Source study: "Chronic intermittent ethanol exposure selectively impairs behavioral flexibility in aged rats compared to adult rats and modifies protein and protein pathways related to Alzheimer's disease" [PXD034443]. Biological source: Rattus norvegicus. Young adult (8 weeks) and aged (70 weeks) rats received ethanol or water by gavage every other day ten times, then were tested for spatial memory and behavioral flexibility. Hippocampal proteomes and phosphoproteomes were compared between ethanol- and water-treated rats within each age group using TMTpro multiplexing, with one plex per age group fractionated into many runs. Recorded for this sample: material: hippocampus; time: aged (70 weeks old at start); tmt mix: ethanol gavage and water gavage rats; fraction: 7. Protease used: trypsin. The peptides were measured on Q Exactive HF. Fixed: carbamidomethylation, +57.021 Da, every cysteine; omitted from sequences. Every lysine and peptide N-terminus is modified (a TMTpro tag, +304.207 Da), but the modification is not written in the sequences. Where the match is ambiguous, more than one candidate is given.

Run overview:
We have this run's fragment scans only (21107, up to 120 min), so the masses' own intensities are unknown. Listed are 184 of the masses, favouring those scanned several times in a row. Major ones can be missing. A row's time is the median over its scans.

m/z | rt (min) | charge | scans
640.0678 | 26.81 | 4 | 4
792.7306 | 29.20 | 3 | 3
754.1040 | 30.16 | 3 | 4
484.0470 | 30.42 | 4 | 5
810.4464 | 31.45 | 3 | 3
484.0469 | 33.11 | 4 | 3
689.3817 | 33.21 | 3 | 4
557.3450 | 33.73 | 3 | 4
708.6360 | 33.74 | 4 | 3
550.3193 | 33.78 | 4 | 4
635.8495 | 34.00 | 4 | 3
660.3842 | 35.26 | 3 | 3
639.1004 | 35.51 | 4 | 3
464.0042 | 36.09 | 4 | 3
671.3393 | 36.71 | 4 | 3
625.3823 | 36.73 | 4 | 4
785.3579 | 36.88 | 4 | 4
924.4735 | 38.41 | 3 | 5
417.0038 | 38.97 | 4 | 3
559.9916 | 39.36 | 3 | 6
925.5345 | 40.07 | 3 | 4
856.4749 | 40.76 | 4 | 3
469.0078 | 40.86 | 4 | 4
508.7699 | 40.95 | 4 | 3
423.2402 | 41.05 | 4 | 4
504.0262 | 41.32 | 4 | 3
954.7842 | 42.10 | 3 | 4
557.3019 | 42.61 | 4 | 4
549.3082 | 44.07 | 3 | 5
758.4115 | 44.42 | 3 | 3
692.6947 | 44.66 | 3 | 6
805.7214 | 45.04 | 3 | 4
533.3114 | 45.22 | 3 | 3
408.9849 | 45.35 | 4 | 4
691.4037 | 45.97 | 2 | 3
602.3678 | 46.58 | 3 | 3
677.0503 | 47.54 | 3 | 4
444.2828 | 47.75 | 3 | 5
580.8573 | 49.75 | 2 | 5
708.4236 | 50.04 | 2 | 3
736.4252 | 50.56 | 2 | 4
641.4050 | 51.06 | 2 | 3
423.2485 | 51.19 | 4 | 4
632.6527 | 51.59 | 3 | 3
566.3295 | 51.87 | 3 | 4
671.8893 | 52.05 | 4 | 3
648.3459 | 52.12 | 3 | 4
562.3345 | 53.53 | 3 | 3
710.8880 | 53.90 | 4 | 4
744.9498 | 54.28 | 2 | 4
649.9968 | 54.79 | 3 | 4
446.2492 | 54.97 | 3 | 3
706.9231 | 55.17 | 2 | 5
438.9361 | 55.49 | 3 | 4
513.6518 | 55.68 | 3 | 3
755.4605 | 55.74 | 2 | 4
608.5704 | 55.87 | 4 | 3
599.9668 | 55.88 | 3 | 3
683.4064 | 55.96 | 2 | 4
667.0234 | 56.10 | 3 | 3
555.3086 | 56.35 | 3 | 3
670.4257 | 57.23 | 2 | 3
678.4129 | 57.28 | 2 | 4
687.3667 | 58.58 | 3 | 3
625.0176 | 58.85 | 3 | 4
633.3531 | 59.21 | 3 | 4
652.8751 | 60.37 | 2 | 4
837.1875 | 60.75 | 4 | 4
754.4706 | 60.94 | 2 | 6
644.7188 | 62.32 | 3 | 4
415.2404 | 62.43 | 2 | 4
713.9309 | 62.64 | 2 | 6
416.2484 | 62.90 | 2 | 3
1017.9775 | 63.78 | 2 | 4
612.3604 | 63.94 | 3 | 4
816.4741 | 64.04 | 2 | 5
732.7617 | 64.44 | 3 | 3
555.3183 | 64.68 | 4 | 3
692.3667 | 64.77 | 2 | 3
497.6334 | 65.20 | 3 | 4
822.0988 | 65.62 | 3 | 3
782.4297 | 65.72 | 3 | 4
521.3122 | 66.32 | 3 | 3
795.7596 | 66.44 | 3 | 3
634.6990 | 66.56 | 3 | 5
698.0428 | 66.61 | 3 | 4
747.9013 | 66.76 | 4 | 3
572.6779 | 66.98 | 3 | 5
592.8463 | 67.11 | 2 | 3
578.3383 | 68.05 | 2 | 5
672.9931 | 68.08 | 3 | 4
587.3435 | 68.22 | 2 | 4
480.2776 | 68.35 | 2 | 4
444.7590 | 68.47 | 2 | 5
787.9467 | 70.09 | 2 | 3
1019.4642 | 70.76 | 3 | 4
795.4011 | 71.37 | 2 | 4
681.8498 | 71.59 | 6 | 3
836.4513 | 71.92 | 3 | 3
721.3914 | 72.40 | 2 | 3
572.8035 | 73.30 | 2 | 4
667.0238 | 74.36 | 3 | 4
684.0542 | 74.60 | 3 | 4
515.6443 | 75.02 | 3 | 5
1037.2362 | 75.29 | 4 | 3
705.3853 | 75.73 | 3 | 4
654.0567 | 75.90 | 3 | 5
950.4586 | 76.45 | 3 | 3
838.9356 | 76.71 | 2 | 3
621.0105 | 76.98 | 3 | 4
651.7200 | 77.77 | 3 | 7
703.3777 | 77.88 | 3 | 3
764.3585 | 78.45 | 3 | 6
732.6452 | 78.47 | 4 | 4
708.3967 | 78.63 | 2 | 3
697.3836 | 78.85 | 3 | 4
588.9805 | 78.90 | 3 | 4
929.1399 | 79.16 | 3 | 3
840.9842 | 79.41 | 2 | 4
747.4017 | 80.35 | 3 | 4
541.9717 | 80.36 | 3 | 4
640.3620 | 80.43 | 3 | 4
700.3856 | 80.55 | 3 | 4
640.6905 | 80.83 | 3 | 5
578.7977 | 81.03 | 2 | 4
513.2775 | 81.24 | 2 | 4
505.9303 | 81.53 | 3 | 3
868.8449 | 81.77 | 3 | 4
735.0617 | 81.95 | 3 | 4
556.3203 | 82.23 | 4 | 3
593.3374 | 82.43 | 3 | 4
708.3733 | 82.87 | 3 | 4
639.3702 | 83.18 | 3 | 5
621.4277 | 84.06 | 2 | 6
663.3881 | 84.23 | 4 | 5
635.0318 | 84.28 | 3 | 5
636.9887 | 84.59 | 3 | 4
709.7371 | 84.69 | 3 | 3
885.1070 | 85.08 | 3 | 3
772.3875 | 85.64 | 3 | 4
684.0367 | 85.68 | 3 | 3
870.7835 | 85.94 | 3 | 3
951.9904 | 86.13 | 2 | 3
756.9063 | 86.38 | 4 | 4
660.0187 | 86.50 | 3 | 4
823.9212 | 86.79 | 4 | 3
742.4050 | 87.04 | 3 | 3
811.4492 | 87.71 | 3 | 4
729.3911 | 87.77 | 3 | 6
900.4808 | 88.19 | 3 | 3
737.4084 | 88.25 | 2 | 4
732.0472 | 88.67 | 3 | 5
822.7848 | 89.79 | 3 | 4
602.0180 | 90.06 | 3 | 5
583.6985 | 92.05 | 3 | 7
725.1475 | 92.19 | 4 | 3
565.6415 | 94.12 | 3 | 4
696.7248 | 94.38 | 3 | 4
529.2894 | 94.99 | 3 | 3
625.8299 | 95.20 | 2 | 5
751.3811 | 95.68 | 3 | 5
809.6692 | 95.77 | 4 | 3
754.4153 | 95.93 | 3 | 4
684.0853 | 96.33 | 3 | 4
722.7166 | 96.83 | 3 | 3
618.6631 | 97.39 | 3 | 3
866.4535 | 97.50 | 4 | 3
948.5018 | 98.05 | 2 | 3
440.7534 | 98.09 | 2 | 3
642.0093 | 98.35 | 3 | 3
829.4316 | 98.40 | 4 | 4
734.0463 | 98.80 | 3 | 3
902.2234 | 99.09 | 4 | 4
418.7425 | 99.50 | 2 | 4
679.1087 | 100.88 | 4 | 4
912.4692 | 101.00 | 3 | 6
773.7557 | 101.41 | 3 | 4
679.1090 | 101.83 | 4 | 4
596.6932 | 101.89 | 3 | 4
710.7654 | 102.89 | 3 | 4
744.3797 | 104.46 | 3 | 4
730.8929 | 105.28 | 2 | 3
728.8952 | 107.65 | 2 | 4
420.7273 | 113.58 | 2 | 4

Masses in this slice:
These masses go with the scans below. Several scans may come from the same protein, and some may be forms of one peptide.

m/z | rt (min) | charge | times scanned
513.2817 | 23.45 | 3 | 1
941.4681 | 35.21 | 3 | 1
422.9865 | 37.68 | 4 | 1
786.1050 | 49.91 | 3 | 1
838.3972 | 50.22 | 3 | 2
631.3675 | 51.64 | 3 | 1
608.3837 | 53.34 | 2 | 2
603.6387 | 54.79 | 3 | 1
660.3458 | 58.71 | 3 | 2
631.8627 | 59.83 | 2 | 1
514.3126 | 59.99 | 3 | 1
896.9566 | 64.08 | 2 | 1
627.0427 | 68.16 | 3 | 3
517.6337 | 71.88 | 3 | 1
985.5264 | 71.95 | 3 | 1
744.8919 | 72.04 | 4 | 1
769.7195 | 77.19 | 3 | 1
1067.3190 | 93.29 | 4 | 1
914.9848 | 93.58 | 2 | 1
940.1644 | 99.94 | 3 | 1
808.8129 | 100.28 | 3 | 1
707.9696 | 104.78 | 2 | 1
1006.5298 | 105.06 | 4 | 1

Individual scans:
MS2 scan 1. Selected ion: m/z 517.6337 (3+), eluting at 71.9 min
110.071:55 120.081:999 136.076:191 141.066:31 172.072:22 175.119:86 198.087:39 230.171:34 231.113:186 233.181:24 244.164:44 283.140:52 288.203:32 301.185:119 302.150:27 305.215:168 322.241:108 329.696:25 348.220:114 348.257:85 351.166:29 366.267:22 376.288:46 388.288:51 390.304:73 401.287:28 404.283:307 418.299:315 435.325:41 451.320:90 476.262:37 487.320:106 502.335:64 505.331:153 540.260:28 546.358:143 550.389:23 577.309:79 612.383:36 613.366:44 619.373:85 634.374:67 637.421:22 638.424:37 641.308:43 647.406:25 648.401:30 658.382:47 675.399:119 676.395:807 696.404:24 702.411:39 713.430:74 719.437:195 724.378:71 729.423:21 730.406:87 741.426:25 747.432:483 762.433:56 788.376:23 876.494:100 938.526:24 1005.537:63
Fragment assignments: 175.119 is y1, 288.203 is y2, 401.287 is y3, 502.335 is y4, 713.430 is y6, 876.494 is y7, 1005.537 is y8, 418.299 is b1, 546.358 is b2, 675.399 is b3, 612.383 is y5-H2O, 613.366 is y5-NH3, 696.404 is y6-NH3, 390.304 is a1, 647.406 is a3, 136.076 is immonium Y, 305.215 is cleaved tag
Call: LQEYT[-18.0106]QTILR (confidence 90%)
Protein: Calretinin (Calb2, P47728)

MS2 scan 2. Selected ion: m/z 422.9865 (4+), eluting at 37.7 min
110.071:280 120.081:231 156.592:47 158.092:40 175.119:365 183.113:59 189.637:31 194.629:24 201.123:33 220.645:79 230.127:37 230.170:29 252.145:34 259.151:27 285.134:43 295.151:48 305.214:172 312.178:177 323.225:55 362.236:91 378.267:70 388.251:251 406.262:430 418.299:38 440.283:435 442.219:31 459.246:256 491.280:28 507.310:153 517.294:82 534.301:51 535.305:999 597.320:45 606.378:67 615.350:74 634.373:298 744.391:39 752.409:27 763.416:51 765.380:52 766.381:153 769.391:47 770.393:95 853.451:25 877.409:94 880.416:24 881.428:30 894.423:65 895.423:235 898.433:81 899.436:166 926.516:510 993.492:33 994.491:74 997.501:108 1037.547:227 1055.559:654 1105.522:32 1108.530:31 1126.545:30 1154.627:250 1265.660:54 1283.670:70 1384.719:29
Fragment assignments: 175.119 is y1, 926.516 is y7, 1055.559 is y8, 1283.670 is y10, 406.262 is b1, 634.373 is b3, 763.416 is b4, 158.092 is y1-NH3, 1037.547 is y8-H2O, 1265.660 is y10-H2O, 378.267 is a1, 606.378 is a3, 305.214 is cleaved tag
Call: TLDELREQPQR (confidence 35%)
Protein: DNA-directed DNA/RNA polymerase mu (Polm, F7F6Z7), if the peptide is right

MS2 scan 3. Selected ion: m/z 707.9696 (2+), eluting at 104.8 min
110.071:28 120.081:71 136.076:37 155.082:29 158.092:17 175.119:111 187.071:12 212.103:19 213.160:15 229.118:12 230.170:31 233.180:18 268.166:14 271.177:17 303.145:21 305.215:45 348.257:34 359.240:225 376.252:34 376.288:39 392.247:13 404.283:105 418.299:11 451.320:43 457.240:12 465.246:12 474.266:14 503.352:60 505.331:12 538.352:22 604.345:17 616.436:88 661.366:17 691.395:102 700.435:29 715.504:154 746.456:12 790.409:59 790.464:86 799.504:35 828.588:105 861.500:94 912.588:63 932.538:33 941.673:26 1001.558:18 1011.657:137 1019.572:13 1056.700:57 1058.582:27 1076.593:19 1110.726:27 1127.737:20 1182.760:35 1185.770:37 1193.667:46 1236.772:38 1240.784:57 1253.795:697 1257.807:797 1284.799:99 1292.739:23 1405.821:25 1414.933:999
Fragment assignments: 175.119 is y1, 359.240 is y3, 474.266 is y4, 700.435 is y6, 799.504 is y7, 912.588 is y8, 1011.657 is y9, 404.283 is b1, 503.352 is b2, 616.436 is b3, 715.504 is b4, 828.588 is b5, 941.673 is b6, 1056.700 is b7, 1127.737 is b8, 158.092 is y1-NH3, 271.177 is y2-NH3, 457.240 is y4-NH3, 376.288 is a1, 1414.933 is precursor, 305.215 is cleaved tag
Call: VVLVLIDALR (confidence 99%)
Protein: Phosphatidylinositol glycan anchor biosynthesis, class O (Pigo, A0ABK0LN10)

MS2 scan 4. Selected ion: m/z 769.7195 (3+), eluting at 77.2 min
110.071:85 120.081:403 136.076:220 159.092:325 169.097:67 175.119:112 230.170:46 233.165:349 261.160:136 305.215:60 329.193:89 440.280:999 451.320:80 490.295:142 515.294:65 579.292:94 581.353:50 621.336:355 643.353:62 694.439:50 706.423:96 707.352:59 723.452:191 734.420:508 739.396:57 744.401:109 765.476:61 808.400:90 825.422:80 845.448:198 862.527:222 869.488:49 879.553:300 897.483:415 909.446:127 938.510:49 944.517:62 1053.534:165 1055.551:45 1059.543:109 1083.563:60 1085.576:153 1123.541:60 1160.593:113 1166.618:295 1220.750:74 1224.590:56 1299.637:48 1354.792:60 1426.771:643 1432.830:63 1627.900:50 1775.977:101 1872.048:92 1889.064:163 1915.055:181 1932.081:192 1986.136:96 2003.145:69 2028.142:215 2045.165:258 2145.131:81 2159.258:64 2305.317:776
Fragment assignments: 175.119 is y1, 579.292 is y5, 707.352 is y6, 808.400 is y7, 909.446 is y8, 1123.541 is y10, 1224.590 is y11, 490.295 is b2, 621.336 is b3, 734.420 is b4, 897.483 is b5, 1083.563 is b6, 1299.637 is b8, 515.294 is y5-CH4SO, 643.353 is y6-CH4SO, 744.401 is y7-CH4SO, 845.448 is y8-CH4SO, 944.517 is y9-CH4SO, 1059.543 is y10-CH4SO, 1160.593 is y11-CH4SO, 706.423 is a4, 869.488 is a5, 136.076 is immonium Y, 159.092 is immonium W, 305.215 is cleaved tag
Call: GQMIYWTDVTTQGSM[+15.9949]IR (confidence 99%)
Protein: Prolow-density lipoprotein receptor-related protein 1 (Lrp1, G3V928)

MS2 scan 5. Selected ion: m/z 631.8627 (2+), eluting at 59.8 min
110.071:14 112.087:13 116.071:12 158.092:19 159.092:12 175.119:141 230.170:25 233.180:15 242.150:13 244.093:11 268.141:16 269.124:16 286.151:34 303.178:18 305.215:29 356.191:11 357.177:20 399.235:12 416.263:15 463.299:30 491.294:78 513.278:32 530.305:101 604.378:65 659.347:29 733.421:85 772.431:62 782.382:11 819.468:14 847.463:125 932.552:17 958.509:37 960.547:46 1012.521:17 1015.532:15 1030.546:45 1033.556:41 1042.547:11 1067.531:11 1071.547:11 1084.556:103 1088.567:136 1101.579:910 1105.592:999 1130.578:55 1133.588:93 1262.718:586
Fragment assignments: 175.119 is y1, 303.178 is y2, 416.263 is y3, 530.305 is y4, 659.347 is y5, 772.431 is y6, 491.294 is b1, 604.378 is b2, 733.421 is b3, 847.463 is b4, 960.547 is b5, 158.092 is y1-NH3, 286.151 is y2-NH3, 399.235 is y3-NH3, 513.278 is y4-NH3, 463.299 is a1, 819.468 is a4, 932.552 is a5, 1262.718 is precursor, 356.191 is NLQ internal, 357.177 is IEN internal, 112.087 is immonium R-NH3, 159.092 is immonium W, 305.215 is cleaved tag
Call: WIENLQR (confidence 99%)
Protein: Ras/Rap GTPase-activating protein SynGAP (Syngap1, Q9QUH6)

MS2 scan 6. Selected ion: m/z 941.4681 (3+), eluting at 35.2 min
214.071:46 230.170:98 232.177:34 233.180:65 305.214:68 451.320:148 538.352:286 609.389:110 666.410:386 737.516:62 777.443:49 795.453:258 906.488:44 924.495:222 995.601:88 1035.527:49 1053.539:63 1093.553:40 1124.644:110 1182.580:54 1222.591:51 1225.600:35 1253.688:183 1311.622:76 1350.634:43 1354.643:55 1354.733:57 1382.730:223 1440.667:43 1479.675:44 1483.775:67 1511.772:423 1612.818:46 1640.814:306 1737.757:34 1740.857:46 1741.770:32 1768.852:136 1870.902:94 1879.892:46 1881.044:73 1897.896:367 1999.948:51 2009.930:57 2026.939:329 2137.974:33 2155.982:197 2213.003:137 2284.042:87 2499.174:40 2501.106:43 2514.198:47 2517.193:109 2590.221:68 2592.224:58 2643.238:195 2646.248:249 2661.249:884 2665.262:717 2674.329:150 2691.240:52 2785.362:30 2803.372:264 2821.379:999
Fragment assignments: 451.320 is y1, 538.352 is y2, 609.389 is y3, 666.410 is y4, 795.453 is y5, 924.495 is y6, 1053.539 is y7, 1182.580 is y8, 1311.622 is y9, 1440.667 is y10, 737.516 is b1, 995.601 is b3, 1124.644 is b4, 1253.688 is b5, 1382.730 is b6, 1511.772 is b7, 1640.814 is b8, 777.443 is y5-H2O, 906.488 is y6-H2O, 1035.527 is y7-H2O, 2009.930 is b11-H2O, 1354.733 is a6, 1483.775 is a7, 1612.818 is a8, 305.214 is cleaved tag
Call: KEEEEEEEEEEEGASK (confidence 99%)
Protein: a variant or close relative of Alpha-internexin (Ina, P23565)

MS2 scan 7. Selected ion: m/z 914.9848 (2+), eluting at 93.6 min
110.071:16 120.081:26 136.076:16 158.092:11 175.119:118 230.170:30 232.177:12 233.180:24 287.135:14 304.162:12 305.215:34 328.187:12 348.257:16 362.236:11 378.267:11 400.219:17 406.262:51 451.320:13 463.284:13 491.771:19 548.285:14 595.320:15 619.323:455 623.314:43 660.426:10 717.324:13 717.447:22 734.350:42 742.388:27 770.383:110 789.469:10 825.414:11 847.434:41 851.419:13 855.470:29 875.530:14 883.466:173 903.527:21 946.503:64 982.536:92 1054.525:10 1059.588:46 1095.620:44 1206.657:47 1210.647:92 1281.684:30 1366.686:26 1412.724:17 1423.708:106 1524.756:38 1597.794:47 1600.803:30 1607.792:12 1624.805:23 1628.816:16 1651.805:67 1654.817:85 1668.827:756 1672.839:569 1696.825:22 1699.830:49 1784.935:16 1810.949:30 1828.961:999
Fragment assignments: 175.119 is y1, 304.162 is y2, 548.285 is y4, 619.323 is y5, 734.350 is y6, 847.434 is y7, 946.503 is y8, 1059.588 is y9, 1206.657 is y10, 1366.686 is y11, 1423.708 is y12, 406.262 is b1, 463.284 is b2, 623.314 is b3, 770.383 is b4, 883.466 is b5, 982.536 is b6, 1095.620 is b7, 1210.647 is b8, 1281.684 is b9, 1412.724 is b10, 158.092 is y1-NH3, 287.135 is y2-NH3, 400.219 is y3-NH3, 717.324 is y6-NH3, 378.267 is a1, 595.320 is a3, 742.388 is a4, 855.470 is a5, 1828.961 is precursor, 328.187 is VID internal, 120.081 is immonium F, 305.215 is cleaved tag
Call: TGCFIVIDAMLER (confidence 99%)
Protein: Receptor-type tyrosine-protein phosphatase S (Ptprs, Q64605) (or a close relative)

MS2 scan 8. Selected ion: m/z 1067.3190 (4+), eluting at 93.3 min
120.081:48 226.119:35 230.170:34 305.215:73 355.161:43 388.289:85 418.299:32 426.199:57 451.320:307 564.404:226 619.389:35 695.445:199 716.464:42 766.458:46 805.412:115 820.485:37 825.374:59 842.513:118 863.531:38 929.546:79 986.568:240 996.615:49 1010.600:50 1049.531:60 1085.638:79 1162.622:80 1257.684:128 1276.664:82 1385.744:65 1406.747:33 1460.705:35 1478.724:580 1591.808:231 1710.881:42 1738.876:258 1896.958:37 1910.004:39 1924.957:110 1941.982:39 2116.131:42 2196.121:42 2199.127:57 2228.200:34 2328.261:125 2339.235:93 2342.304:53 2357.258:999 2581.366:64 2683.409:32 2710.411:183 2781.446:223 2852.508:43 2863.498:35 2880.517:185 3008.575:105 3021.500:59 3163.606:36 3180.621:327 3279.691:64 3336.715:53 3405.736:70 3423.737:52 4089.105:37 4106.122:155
Fragment assignments: 451.320 is y1, 564.404 is y2, 695.445 is y3, 842.513 is y4, 929.546 is y5, 986.568 is y6, 1085.638 is y7, 1257.684 is y9, 1385.744 is y10, 1910.004 is y15, 2342.304 is y16, 805.412 is b4, 1049.531 is b6, 1162.622 is b7, 1276.664 is b8, 1478.724 is b10, 1591.808 is b11, 1738.876 is b12, 1924.957 is b13, 2357.258 is b14, 1460.705 is b10-H2O, 2339.235 is b14-H2O, 2863.498 is b19-H2O, 3163.606 is b22-H2O, 1710.881 is a12, 1896.958 is a13, 226.119 is PQ internal, 355.161 is PQE internal, 426.199 is PQEA internal, 619.389 is WK internal, 766.458 is FWK internal, 120.081 is immonium F, 305.215 is cleaved tag
Call: NRDDMLLNSDIFWKPQEAVQGDVGSFMIK (confidence 99%)
Protein: 2-hydroxyacyl-CoA lyase 2 (Ilvbl, A6K931)

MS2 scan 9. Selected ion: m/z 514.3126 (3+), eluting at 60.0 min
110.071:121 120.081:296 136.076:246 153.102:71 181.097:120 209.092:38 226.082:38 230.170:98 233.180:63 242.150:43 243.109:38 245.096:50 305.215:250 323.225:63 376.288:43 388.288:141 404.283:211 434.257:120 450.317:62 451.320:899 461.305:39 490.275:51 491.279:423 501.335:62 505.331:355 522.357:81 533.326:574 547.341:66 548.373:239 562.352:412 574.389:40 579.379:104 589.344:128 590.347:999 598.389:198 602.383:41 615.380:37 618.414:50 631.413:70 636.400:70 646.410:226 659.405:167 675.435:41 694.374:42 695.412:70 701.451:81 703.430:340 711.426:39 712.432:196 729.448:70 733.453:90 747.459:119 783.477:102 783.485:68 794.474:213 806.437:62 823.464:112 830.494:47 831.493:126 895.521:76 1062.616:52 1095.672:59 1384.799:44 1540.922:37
Fragment assignments: 451.320 is y1, 548.373 is y2, 631.413 is y3, 794.474 is y4, 895.521 is y5, 404.283 is b1, 533.326 is b2, 646.410 is b3, 747.459 is b4, 729.448 is b4-H2O, 376.288 is a1, 505.331 is a2, 618.414 is a3, 1540.922 is precursor, 136.076 is immonium Y, 305.215 is cleaved tag
Call: VEITYT[-18.0106]PK (confidence 90%)
Protein: Isocitrate dehydrogenase [NADP] cytoplasmic (Idh1, P41562)

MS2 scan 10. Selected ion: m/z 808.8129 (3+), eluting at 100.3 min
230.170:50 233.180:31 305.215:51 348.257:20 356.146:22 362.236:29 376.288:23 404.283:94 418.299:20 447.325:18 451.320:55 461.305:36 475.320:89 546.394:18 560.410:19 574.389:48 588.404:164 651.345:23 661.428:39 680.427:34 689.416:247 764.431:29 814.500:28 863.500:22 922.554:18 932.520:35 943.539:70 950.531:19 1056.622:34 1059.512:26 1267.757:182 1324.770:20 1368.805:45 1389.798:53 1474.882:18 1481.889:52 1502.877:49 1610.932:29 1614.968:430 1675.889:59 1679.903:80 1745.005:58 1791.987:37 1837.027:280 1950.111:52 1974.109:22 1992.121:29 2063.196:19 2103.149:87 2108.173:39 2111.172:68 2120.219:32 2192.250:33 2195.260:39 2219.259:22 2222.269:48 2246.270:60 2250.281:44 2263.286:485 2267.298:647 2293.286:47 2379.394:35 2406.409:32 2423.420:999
Fragment assignments: none
Call: no peptide assigned

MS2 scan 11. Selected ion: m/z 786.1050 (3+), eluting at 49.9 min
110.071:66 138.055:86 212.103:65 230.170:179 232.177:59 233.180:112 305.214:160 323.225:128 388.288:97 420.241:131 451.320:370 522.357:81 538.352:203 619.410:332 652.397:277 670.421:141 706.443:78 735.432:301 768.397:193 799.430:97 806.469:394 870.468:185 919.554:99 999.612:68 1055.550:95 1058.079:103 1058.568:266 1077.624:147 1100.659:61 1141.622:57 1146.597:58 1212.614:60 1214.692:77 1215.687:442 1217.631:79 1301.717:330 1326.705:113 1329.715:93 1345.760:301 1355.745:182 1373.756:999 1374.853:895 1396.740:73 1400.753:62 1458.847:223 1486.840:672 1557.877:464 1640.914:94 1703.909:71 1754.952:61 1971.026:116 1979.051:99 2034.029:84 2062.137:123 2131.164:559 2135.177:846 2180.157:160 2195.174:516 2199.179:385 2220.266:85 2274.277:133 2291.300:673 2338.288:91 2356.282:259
Fragment assignments: 451.320 is y1, 538.352 is y2, 652.397 is y3, 799.430 is y4, 870.468 is y5, 1141.622 is y8, 420.241 is b1, 999.612 is b3, 1100.659 is b4, 1215.687 is b5, 1373.756 is b7, 1486.840 is b8, 1557.877 is b9, 735.432 is y4-CH4SO, 806.469 is y5-CH4SO, 919.554 is y6-CH4SO, 1077.624 is y8-CH4SO, 1355.745 is b7-H2O, 1640.914 is b10-CH4SO, 1754.952 is b11-CH4SO, 1345.760 is a7, 1458.847 is a8, 305.214 is cleaved tag
Call: DKFTDSAIAM[+15.9949]NSK (confidence 99%)
Protein: Ataxin 2-like (Atxn2l, A0A0G2JYE0)

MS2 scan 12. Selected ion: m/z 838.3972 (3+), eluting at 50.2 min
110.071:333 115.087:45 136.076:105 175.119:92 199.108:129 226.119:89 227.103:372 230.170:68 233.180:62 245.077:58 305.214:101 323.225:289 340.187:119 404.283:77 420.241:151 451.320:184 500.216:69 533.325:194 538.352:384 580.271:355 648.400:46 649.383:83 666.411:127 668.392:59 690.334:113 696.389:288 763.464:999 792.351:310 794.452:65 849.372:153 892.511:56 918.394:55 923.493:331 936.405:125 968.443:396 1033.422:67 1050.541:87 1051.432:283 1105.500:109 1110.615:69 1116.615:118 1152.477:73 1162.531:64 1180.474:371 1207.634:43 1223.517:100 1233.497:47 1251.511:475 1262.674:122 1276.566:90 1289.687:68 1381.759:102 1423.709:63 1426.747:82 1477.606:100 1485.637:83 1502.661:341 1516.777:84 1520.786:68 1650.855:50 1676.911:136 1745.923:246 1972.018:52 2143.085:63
Fragment assignments: 451.320 is y1, 538.352 is y2, 666.411 is y3, 763.464 is y4, 923.493 is y5, 1262.674 is y8, 420.241 is b1, 580.271 is b2, 792.351 is b4, 849.372 is b5, 936.405 is b6, 1051.432 is b7, 1180.474 is b8, 1251.511 is b9, 1477.606 is b11, 648.400 is y3-H2O, 649.383 is y3-NH3, 918.394 is b6-H2O, 1033.422 is b7-H2O, 1233.497 is b9-H2O, 1152.477 is a8, 1223.517 is a9, 199.108 is PE-CO internal, 226.119 is PQ internal, 227.103 is PE internal, 245.077 is DE internal, 340.187 is PEI internal, 500.216 is PEIC internal, 305.214 is cleaved tag
Call: DCPDGSDEAPEICPQSK (confidence 99%)
Protein: Prolow-density lipoprotein receptor-related protein 1 (Lrp1, G3V928)

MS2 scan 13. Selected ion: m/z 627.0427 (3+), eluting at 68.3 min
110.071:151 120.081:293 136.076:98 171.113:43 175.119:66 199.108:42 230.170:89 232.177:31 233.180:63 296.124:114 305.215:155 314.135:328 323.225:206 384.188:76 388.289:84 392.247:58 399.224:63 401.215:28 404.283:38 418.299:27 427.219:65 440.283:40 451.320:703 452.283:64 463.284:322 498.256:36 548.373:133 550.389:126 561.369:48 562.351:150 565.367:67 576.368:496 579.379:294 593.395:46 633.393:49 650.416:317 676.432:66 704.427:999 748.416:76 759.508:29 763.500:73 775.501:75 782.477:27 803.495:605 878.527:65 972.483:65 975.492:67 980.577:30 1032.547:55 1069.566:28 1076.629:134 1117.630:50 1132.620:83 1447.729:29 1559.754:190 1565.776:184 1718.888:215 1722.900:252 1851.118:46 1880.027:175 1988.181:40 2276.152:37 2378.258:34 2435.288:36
Fragment assignments: 451.320 is y1, 579.379 is y2, 650.416 is y3, 763.500 is y4, 878.527 is y5, 1076.629 is y7, 392.247 is b1, 463.284 is b2, 576.368 is b3, 704.427 is b4, 803.495 is b5, 561.369 is y2-H2O, 562.351 is y2-NH3, 633.393 is y3-NH3, 548.373 is a3, 676.432 is a4, 775.501 is a5, 171.113 is PT-CO internal, 199.108 is PT internal, 296.124 is PTD-H2O internal, 314.135 is PTD internal, 427.219 is PTDL internal, 498.256 is PTDLA internal, 305.215 is cleaved tag
Call: SAIQVPTDLAQK (confidence 99%)
Protein: small monomeric GTPase (Rab33b, A6JV69)

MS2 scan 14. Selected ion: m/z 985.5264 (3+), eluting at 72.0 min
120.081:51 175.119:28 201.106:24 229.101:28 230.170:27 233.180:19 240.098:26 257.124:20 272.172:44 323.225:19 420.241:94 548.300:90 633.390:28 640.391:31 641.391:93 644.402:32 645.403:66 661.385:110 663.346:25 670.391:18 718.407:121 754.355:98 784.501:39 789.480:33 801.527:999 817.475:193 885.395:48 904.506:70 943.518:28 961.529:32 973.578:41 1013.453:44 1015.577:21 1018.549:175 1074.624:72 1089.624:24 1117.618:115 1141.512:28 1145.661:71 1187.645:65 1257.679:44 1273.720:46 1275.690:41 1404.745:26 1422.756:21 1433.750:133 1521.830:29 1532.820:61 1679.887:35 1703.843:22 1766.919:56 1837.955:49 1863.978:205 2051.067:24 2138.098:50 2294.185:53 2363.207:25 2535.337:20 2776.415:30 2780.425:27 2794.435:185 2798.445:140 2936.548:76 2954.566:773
Fragment assignments: 175.119 is y1, 272.172 is y2, 801.527 is y4, 973.578 is y6, 1074.624 is y7, 1145.661 is y8, 1273.720 is y9, 1433.750 is y10, 1532.820 is y11, 1679.887 is y12, 1766.919 is y13, 1837.955 is y14, 2051.067 is y17, 2138.098 is y18, 2294.185 is y20, 2535.337 is y22, 420.241 is b1, 548.300 is b2, 661.385 is b3, 718.407 is b4, 817.475 is b5, 904.506 is b6, 961.529 is b7, 1018.549 is b8, 1117.618 is b9, 1275.690 is b11, 1422.756 is b12, 1521.830 is b13, 784.501 is y4-NH3, 943.518 is b7-H2O, 1257.679 is b11-H2O, 1404.745 is b12-H2O, 633.390 is a3, 789.480 is a5, 1089.624 is a9, 2954.566 is precursor, 120.081 is immonium F
Call: DQIGVSGGVASFVCQATGDPKPR (confidence 99%)
Protein: Receptor-type tyrosine-protein phosphatase S (Ptprs, Q64605)

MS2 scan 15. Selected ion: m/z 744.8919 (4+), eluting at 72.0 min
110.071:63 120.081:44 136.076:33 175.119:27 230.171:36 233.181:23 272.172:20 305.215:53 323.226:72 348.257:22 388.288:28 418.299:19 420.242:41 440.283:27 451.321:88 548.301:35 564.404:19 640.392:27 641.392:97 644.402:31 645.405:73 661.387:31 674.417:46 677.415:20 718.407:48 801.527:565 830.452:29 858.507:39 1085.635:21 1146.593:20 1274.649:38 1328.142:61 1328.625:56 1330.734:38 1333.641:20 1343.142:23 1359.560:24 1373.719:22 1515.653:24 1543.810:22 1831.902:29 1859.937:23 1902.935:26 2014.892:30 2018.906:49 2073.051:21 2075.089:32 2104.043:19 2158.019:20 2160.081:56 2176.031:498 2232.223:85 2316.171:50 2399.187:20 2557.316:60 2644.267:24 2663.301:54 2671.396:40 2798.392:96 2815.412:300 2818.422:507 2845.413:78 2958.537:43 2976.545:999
Fragment assignments: none
Call: unknown

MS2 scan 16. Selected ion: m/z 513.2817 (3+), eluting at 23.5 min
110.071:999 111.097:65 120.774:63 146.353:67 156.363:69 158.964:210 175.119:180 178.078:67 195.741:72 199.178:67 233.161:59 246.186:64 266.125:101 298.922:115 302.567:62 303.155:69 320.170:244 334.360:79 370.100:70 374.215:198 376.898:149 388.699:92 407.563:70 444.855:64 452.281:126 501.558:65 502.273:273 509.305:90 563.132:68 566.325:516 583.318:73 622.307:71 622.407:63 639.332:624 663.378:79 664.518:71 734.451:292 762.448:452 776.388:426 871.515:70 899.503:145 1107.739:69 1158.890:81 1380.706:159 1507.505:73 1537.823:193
Fragment assignments: 175.119 is y1, 374.215 is y3, 502.273 is y4, 639.332 is y5, 320.170 is y5++, 776.388 is y6, 388.699 is y6++, 452.281 is b1, 509.305 is b2, 566.325 is b3, 663.378 is b4, 762.448 is b5, 899.503 is b6, 622.307 is y5-NH3, 734.451 is a5, 871.515 is a6, 1537.823 is precursor, 266.125 is HQ internal, 110.071 is immonium H
Call: FGGPVHHQAQR (confidence 99%)
Protein: ELAV-like protein 1 (Elavl1, B5DF91)

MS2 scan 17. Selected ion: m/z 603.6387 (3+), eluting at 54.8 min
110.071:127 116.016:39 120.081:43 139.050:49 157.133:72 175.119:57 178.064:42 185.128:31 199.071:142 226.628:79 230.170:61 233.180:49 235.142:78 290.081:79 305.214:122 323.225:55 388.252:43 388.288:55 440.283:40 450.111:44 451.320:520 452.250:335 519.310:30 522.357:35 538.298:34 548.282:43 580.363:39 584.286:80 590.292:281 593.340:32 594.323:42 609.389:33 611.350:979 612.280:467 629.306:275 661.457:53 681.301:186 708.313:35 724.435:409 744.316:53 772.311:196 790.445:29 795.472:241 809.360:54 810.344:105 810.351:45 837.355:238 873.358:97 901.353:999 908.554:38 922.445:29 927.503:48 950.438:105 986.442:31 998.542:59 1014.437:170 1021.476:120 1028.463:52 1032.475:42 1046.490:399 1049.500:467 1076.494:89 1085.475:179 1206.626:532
Fragment assignments: 451.320 is y1, 611.350 is y2, 724.435 is y3, 795.472 is y4, 908.554 is y5, 452.250 is b1, 612.280 is b2, 772.311 is b3, 901.353 is b4, 1014.437 is b5, 1085.475 is b6, 593.340 is y2-H2O, 594.323 is y2-NH3, 548.282 is b2-CH4SO, 708.313 is b3-CH4SO, 837.355 is b4-CH4SO, 950.438 is b5-CH4SO, 1021.476 is b6-CH4SO, 584.286 is a2, 744.316 is a3, 873.358 is a4, 986.442 is a5, 157.133 is LA-CO internal, 185.128 is LA internal, 290.081 is CE internal, 450.111 is CCE internal, 305.214 is cleaved tag
Call: M[+15.9949]CCELALCK (confidence 99%)
Protein: Ras/Rap GTPase-activating protein SynGAP (Syngap1, Q9QUH6)

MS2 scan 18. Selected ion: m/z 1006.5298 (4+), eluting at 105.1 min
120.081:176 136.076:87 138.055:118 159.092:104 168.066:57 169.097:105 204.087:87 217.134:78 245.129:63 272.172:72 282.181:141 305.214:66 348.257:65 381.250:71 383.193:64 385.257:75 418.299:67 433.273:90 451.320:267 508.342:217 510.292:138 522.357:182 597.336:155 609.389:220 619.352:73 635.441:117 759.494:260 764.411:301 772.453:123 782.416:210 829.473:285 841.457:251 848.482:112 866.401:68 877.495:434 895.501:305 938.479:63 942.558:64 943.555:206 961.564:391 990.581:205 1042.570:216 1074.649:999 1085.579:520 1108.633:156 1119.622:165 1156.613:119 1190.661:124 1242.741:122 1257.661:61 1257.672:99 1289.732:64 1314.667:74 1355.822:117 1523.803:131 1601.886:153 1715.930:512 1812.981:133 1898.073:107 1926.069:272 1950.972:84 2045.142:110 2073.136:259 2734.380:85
Fragment assignments: 272.172 is y2, 385.257 is y3, 597.336 is y5, 841.457 is y7, 1085.579 is y9, 1523.803 is y14, 1950.972 is y19, 418.299 is b1, 759.494 is b4, 1108.633 is b7, 1601.886 is b12, 1715.930 is b13, 1812.981 is b14, 1926.069 is b15, 2073.136 is b16, 1898.073 is a15, 2045.142 is a16, 282.181 is PAL internal, 120.081 is immonium F, 305.214 is cleaved tag
Call: ILLDPDHPPALDNPLFPGEGSPNGGLPFPFPDIPR (confidence 90%)
Protein: Transforming growth factor beta receptor type 3 (Tgfbr3, P26342)

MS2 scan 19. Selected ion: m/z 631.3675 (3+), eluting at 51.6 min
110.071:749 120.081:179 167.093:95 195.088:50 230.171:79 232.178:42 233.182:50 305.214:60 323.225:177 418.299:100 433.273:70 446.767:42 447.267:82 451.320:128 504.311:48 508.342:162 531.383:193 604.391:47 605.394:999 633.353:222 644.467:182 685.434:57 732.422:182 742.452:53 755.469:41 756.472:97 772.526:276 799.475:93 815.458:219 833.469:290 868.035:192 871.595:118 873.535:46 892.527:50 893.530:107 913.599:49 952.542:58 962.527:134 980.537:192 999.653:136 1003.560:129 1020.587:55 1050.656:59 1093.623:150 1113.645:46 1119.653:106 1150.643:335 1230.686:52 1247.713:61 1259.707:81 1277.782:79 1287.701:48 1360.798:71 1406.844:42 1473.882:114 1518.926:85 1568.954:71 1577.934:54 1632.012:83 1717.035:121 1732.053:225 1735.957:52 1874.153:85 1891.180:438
Fragment assignments: 451.320 is y1, 508.342 is y2, 605.394 is y3, 742.452 is y4, 799.475 is y5, 433.273 is b1, 504.311 is b2, 633.353 is b3, 732.422 is b4, 833.469 is b5, 980.537 is b6, 1093.623 is b7, 1150.643 is b8, 1287.701 is b9, 815.458 is b5-H2O, 962.527 is b6-H2O, 952.542 is a6, 1259.707 is a9, 167.093 is GH-CO internal, 195.088 is GH internal, 110.071 is immonium H, 120.081 is immonium F, 305.214 is cleaved tag
Call: QAEVTFLGHPGK (confidence 99%)
Protein: Nidogen 1 (Nid1, F1LM84)

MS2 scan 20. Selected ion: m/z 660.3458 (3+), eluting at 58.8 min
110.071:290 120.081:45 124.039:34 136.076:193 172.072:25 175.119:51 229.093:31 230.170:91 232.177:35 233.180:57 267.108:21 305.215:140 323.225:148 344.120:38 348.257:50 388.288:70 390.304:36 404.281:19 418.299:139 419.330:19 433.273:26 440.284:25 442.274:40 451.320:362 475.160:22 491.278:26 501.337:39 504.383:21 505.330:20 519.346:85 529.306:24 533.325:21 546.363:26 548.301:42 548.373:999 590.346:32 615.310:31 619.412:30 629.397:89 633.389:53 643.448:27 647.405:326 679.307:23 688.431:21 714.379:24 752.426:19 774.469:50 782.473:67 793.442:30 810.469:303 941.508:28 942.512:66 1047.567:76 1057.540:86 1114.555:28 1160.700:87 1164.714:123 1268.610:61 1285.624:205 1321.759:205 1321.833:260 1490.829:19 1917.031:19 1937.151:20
Fragment assignments: 451.320 is y1, 548.373 is y2, 752.426 is y4, 418.299 is b1, 519.346 is b2, 647.405 is b3, 810.469 is b4, 941.508 is b5, 688.431 is y4-CH4SO, 501.337 is b2-H2O, 629.397 is b3-H2O, 793.442 is b4-NH3, 390.304 is a1, 619.412 is a3, 782.473 is a4, 172.072 is GN internal, 229.093 is GNG internal, 344.120 is DGNG internal, 136.076 is immonium Y, 305.215 is cleaved tag
Call: LTQYMDGNGM[+15.9949]PK (confidence 98%)
Protein: Calcium/calmodulin-dependent protein kinase type II subunit delta (Camk2d, P15791)

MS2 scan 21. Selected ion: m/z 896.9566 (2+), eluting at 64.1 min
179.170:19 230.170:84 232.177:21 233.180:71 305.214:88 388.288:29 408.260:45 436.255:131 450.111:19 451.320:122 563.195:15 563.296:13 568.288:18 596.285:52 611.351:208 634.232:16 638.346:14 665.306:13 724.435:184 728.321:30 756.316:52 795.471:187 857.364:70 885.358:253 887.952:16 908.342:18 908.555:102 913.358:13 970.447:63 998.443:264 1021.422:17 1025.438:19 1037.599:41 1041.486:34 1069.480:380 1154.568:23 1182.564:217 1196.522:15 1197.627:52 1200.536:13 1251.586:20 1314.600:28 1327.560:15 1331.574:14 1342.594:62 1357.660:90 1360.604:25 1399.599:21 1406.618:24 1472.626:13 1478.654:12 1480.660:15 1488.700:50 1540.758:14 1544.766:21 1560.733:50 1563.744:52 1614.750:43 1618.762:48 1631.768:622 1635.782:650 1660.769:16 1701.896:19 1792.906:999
Compared with scan 17, this peptide measures about 16.00 Da lighter. Shared peaks include that scan's y1, y2, y3, y4 and y5. Moved by the same mass: that scan's b1 to 436.255, b2 to 596.285, b3 to 756.316, b4 to 885.358, b5 to 998.443.
Fragment assignments: 451.320 is y1, 611.351 is y2, 724.435 is y3, 795.471 is y4, 908.555 is y5, 1037.599 is y6, 1197.627 is y7, 1357.660 is y8, 436.255 is b1, 596.285 is b2, 756.316 is b3, 885.358 is b4, 998.443 is b5, 1069.480 is b6, 1182.564 is b7, 1342.594 is b8, 408.260 is a1, 568.288 is a2, 728.321 is a3, 857.364 is a4, 970.447 is a5, 1041.486 is a6, 1154.568 is a7, 1314.600 is a8, 887.952 is precursor-H2O++, 1792.906 is precursor, 450.111 is CCE internal, 563.195 is CCEL internal, 305.214 is cleaved tag
Call: MCCELALCK (confidence 99%)
Protein: Ras/Rap GTPase-activating protein SynGAP (Syngap1, Q9QUH6)

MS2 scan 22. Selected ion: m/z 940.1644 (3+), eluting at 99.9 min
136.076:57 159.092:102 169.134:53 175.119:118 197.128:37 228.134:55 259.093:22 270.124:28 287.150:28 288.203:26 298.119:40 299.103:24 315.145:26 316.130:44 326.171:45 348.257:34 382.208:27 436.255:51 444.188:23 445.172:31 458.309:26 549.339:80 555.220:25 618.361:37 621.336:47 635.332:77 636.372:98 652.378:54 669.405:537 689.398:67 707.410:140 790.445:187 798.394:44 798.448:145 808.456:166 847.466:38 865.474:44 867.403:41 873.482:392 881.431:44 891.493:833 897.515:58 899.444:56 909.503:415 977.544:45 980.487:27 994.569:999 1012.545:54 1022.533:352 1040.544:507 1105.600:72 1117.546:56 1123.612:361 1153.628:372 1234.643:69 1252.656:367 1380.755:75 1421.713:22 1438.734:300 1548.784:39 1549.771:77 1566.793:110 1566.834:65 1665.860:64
Fragment assignments: 175.119 is y1, 288.203 is y2, 458.309 is y4, 669.405 is y6, 798.448 is y7, 897.515 is y8, 994.569 is y9, 1123.612 is y10, 1252.656 is y11, 1438.734 is y12, 1566.793 is y13, 1665.860 is y14, 436.255 is b1, 549.339 is b2, 636.372 is b3, 707.410 is b4, 808.456 is b5, 909.503 is b6, 1040.544 is b7, 1153.628 is b8, 1380.755 is b10, 1566.834 is b11, 652.378 is y6-NH3, 977.544 is y9-NH3, 1105.600 is y10-H2O, 1234.643 is y11-H2O, 1421.713 is y12-NH3, 1548.784 is y13-H2O, 1549.771 is y13-NH3, 618.361 is b3-H2O, 689.398 is b4-H2O, 790.445 is b5-H2O, 891.493 is b6-H2O, 1022.533 is b7-H2O, 1012.545 is a7, 169.134 is PV-CO internal, 197.128 is PV internal, 228.134 is VQ internal, 259.093 is EE internal, 287.150 is QW-CO internal, 298.119 is WE-H2O internal, 315.145 is QW internal, 316.130 is WE internal, 326.171 is EPV internal, 382.208 is PNGL internal, 444.188 is QWE internal, 445.172 is WEE internal, 159.092 is immonium W
Call: MLSATTMIVQWEEPVEPNGLIR (confidence 99%)
Protein: Receptor-type tyrosine-protein phosphatase S (Ptprs, Q64605)

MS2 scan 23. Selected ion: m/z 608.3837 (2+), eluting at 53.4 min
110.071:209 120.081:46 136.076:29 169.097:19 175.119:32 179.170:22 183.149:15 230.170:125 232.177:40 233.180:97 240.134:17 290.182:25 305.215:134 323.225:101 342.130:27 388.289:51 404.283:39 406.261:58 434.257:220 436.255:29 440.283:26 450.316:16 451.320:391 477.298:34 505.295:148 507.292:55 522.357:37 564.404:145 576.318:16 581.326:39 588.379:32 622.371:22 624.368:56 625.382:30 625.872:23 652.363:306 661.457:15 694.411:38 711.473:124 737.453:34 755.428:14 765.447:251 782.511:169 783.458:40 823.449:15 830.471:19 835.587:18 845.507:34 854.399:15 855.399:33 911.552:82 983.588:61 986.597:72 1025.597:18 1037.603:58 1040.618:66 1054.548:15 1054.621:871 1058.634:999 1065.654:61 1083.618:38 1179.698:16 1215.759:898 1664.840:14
Fragment assignments: none
Call: no confident match

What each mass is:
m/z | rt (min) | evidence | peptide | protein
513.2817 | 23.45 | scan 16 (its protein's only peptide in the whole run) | FGGPVHHQAQR | Elavl1 (rests on one peptide)
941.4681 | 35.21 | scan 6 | KEEEEEEEEEEEGASK | a variant or close relative of Ina
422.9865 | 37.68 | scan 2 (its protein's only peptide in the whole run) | TLDELREQPQR (only a guess) | Polm, if the peptide is right (rests on one peptide)
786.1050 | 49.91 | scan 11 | DKFTDSAIAM[+15.9949]NSK | Atxn2l
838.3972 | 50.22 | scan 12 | DCPDGSDEAPEICPQSK | Lrp1
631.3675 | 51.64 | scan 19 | QAEVTFLGHPGK | Nid1
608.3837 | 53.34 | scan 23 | not assigned | -
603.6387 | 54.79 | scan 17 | M[+15.9949]CCELALCK | Syngap1
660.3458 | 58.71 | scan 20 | LTQYMDGNGM[+15.9949]PK | Camk2d
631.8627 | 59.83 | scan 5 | WIENLQR | Syngap1
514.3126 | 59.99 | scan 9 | VEITYT[-18.0106]PK | Idh1
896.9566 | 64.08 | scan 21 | MCCELALCK | Syngap1
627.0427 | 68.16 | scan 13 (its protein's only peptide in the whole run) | SAIQVPTDLAQK | Rab33b (rests on one peptide)
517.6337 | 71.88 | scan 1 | LQEYT[-18.0106]QTILR | Calb2
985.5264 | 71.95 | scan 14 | DQIGVSGGVASFVCQATGDPKPR | Ptprs
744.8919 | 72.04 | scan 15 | not assigned | -
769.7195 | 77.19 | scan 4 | GQMIYWTDVTTQGSM[+15.9949]IR | Lrp1
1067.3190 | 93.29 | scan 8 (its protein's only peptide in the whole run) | NRDDMLLNSDIFWKPQEAVQGDVGSFMIK | Ilvbl (rests on one peptide)
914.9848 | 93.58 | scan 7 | TGCFIVIDAMLER | Ptprs (or a close relative)
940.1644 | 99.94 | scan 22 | MLSATTMIVQWEEPVEPNGLIR | Ptprs
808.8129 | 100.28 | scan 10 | not assigned | -
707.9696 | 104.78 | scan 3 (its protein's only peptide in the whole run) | VVLVLIDALR | Pigo (rests on one peptide)
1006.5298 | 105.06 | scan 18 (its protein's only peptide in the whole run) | ILLDPDHPPALDNPLFPGEGSPNGGLPFPFPDIPR | Tgfbr3 (rests on one peptide)

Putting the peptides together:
- Scans 4 and 12: 2 peptides of Prolow-density lipoprotein receptor-related protein 1 (Lrp1, G3V928). These scans cover residues 53-69 and 3069-3085 of its 4545 residues.
- Scans 5, 17 and 21: 2 peptides of Ras/Rap GTPase-activating protein SynGAP (Syngap1, Q9QUH6). These scans cover residues 242-248 and 545-553 of its 1308 residues.
- Scans 7, 14 and 22: 3 peptides of Receptor-type tyrosine-protein phosphatase S (Ptprs, Q64605). These scans cover residues 41-63, 424-445 and 1555-1567 of its 1907 residues. 1 of the peptides could also come from a close relative.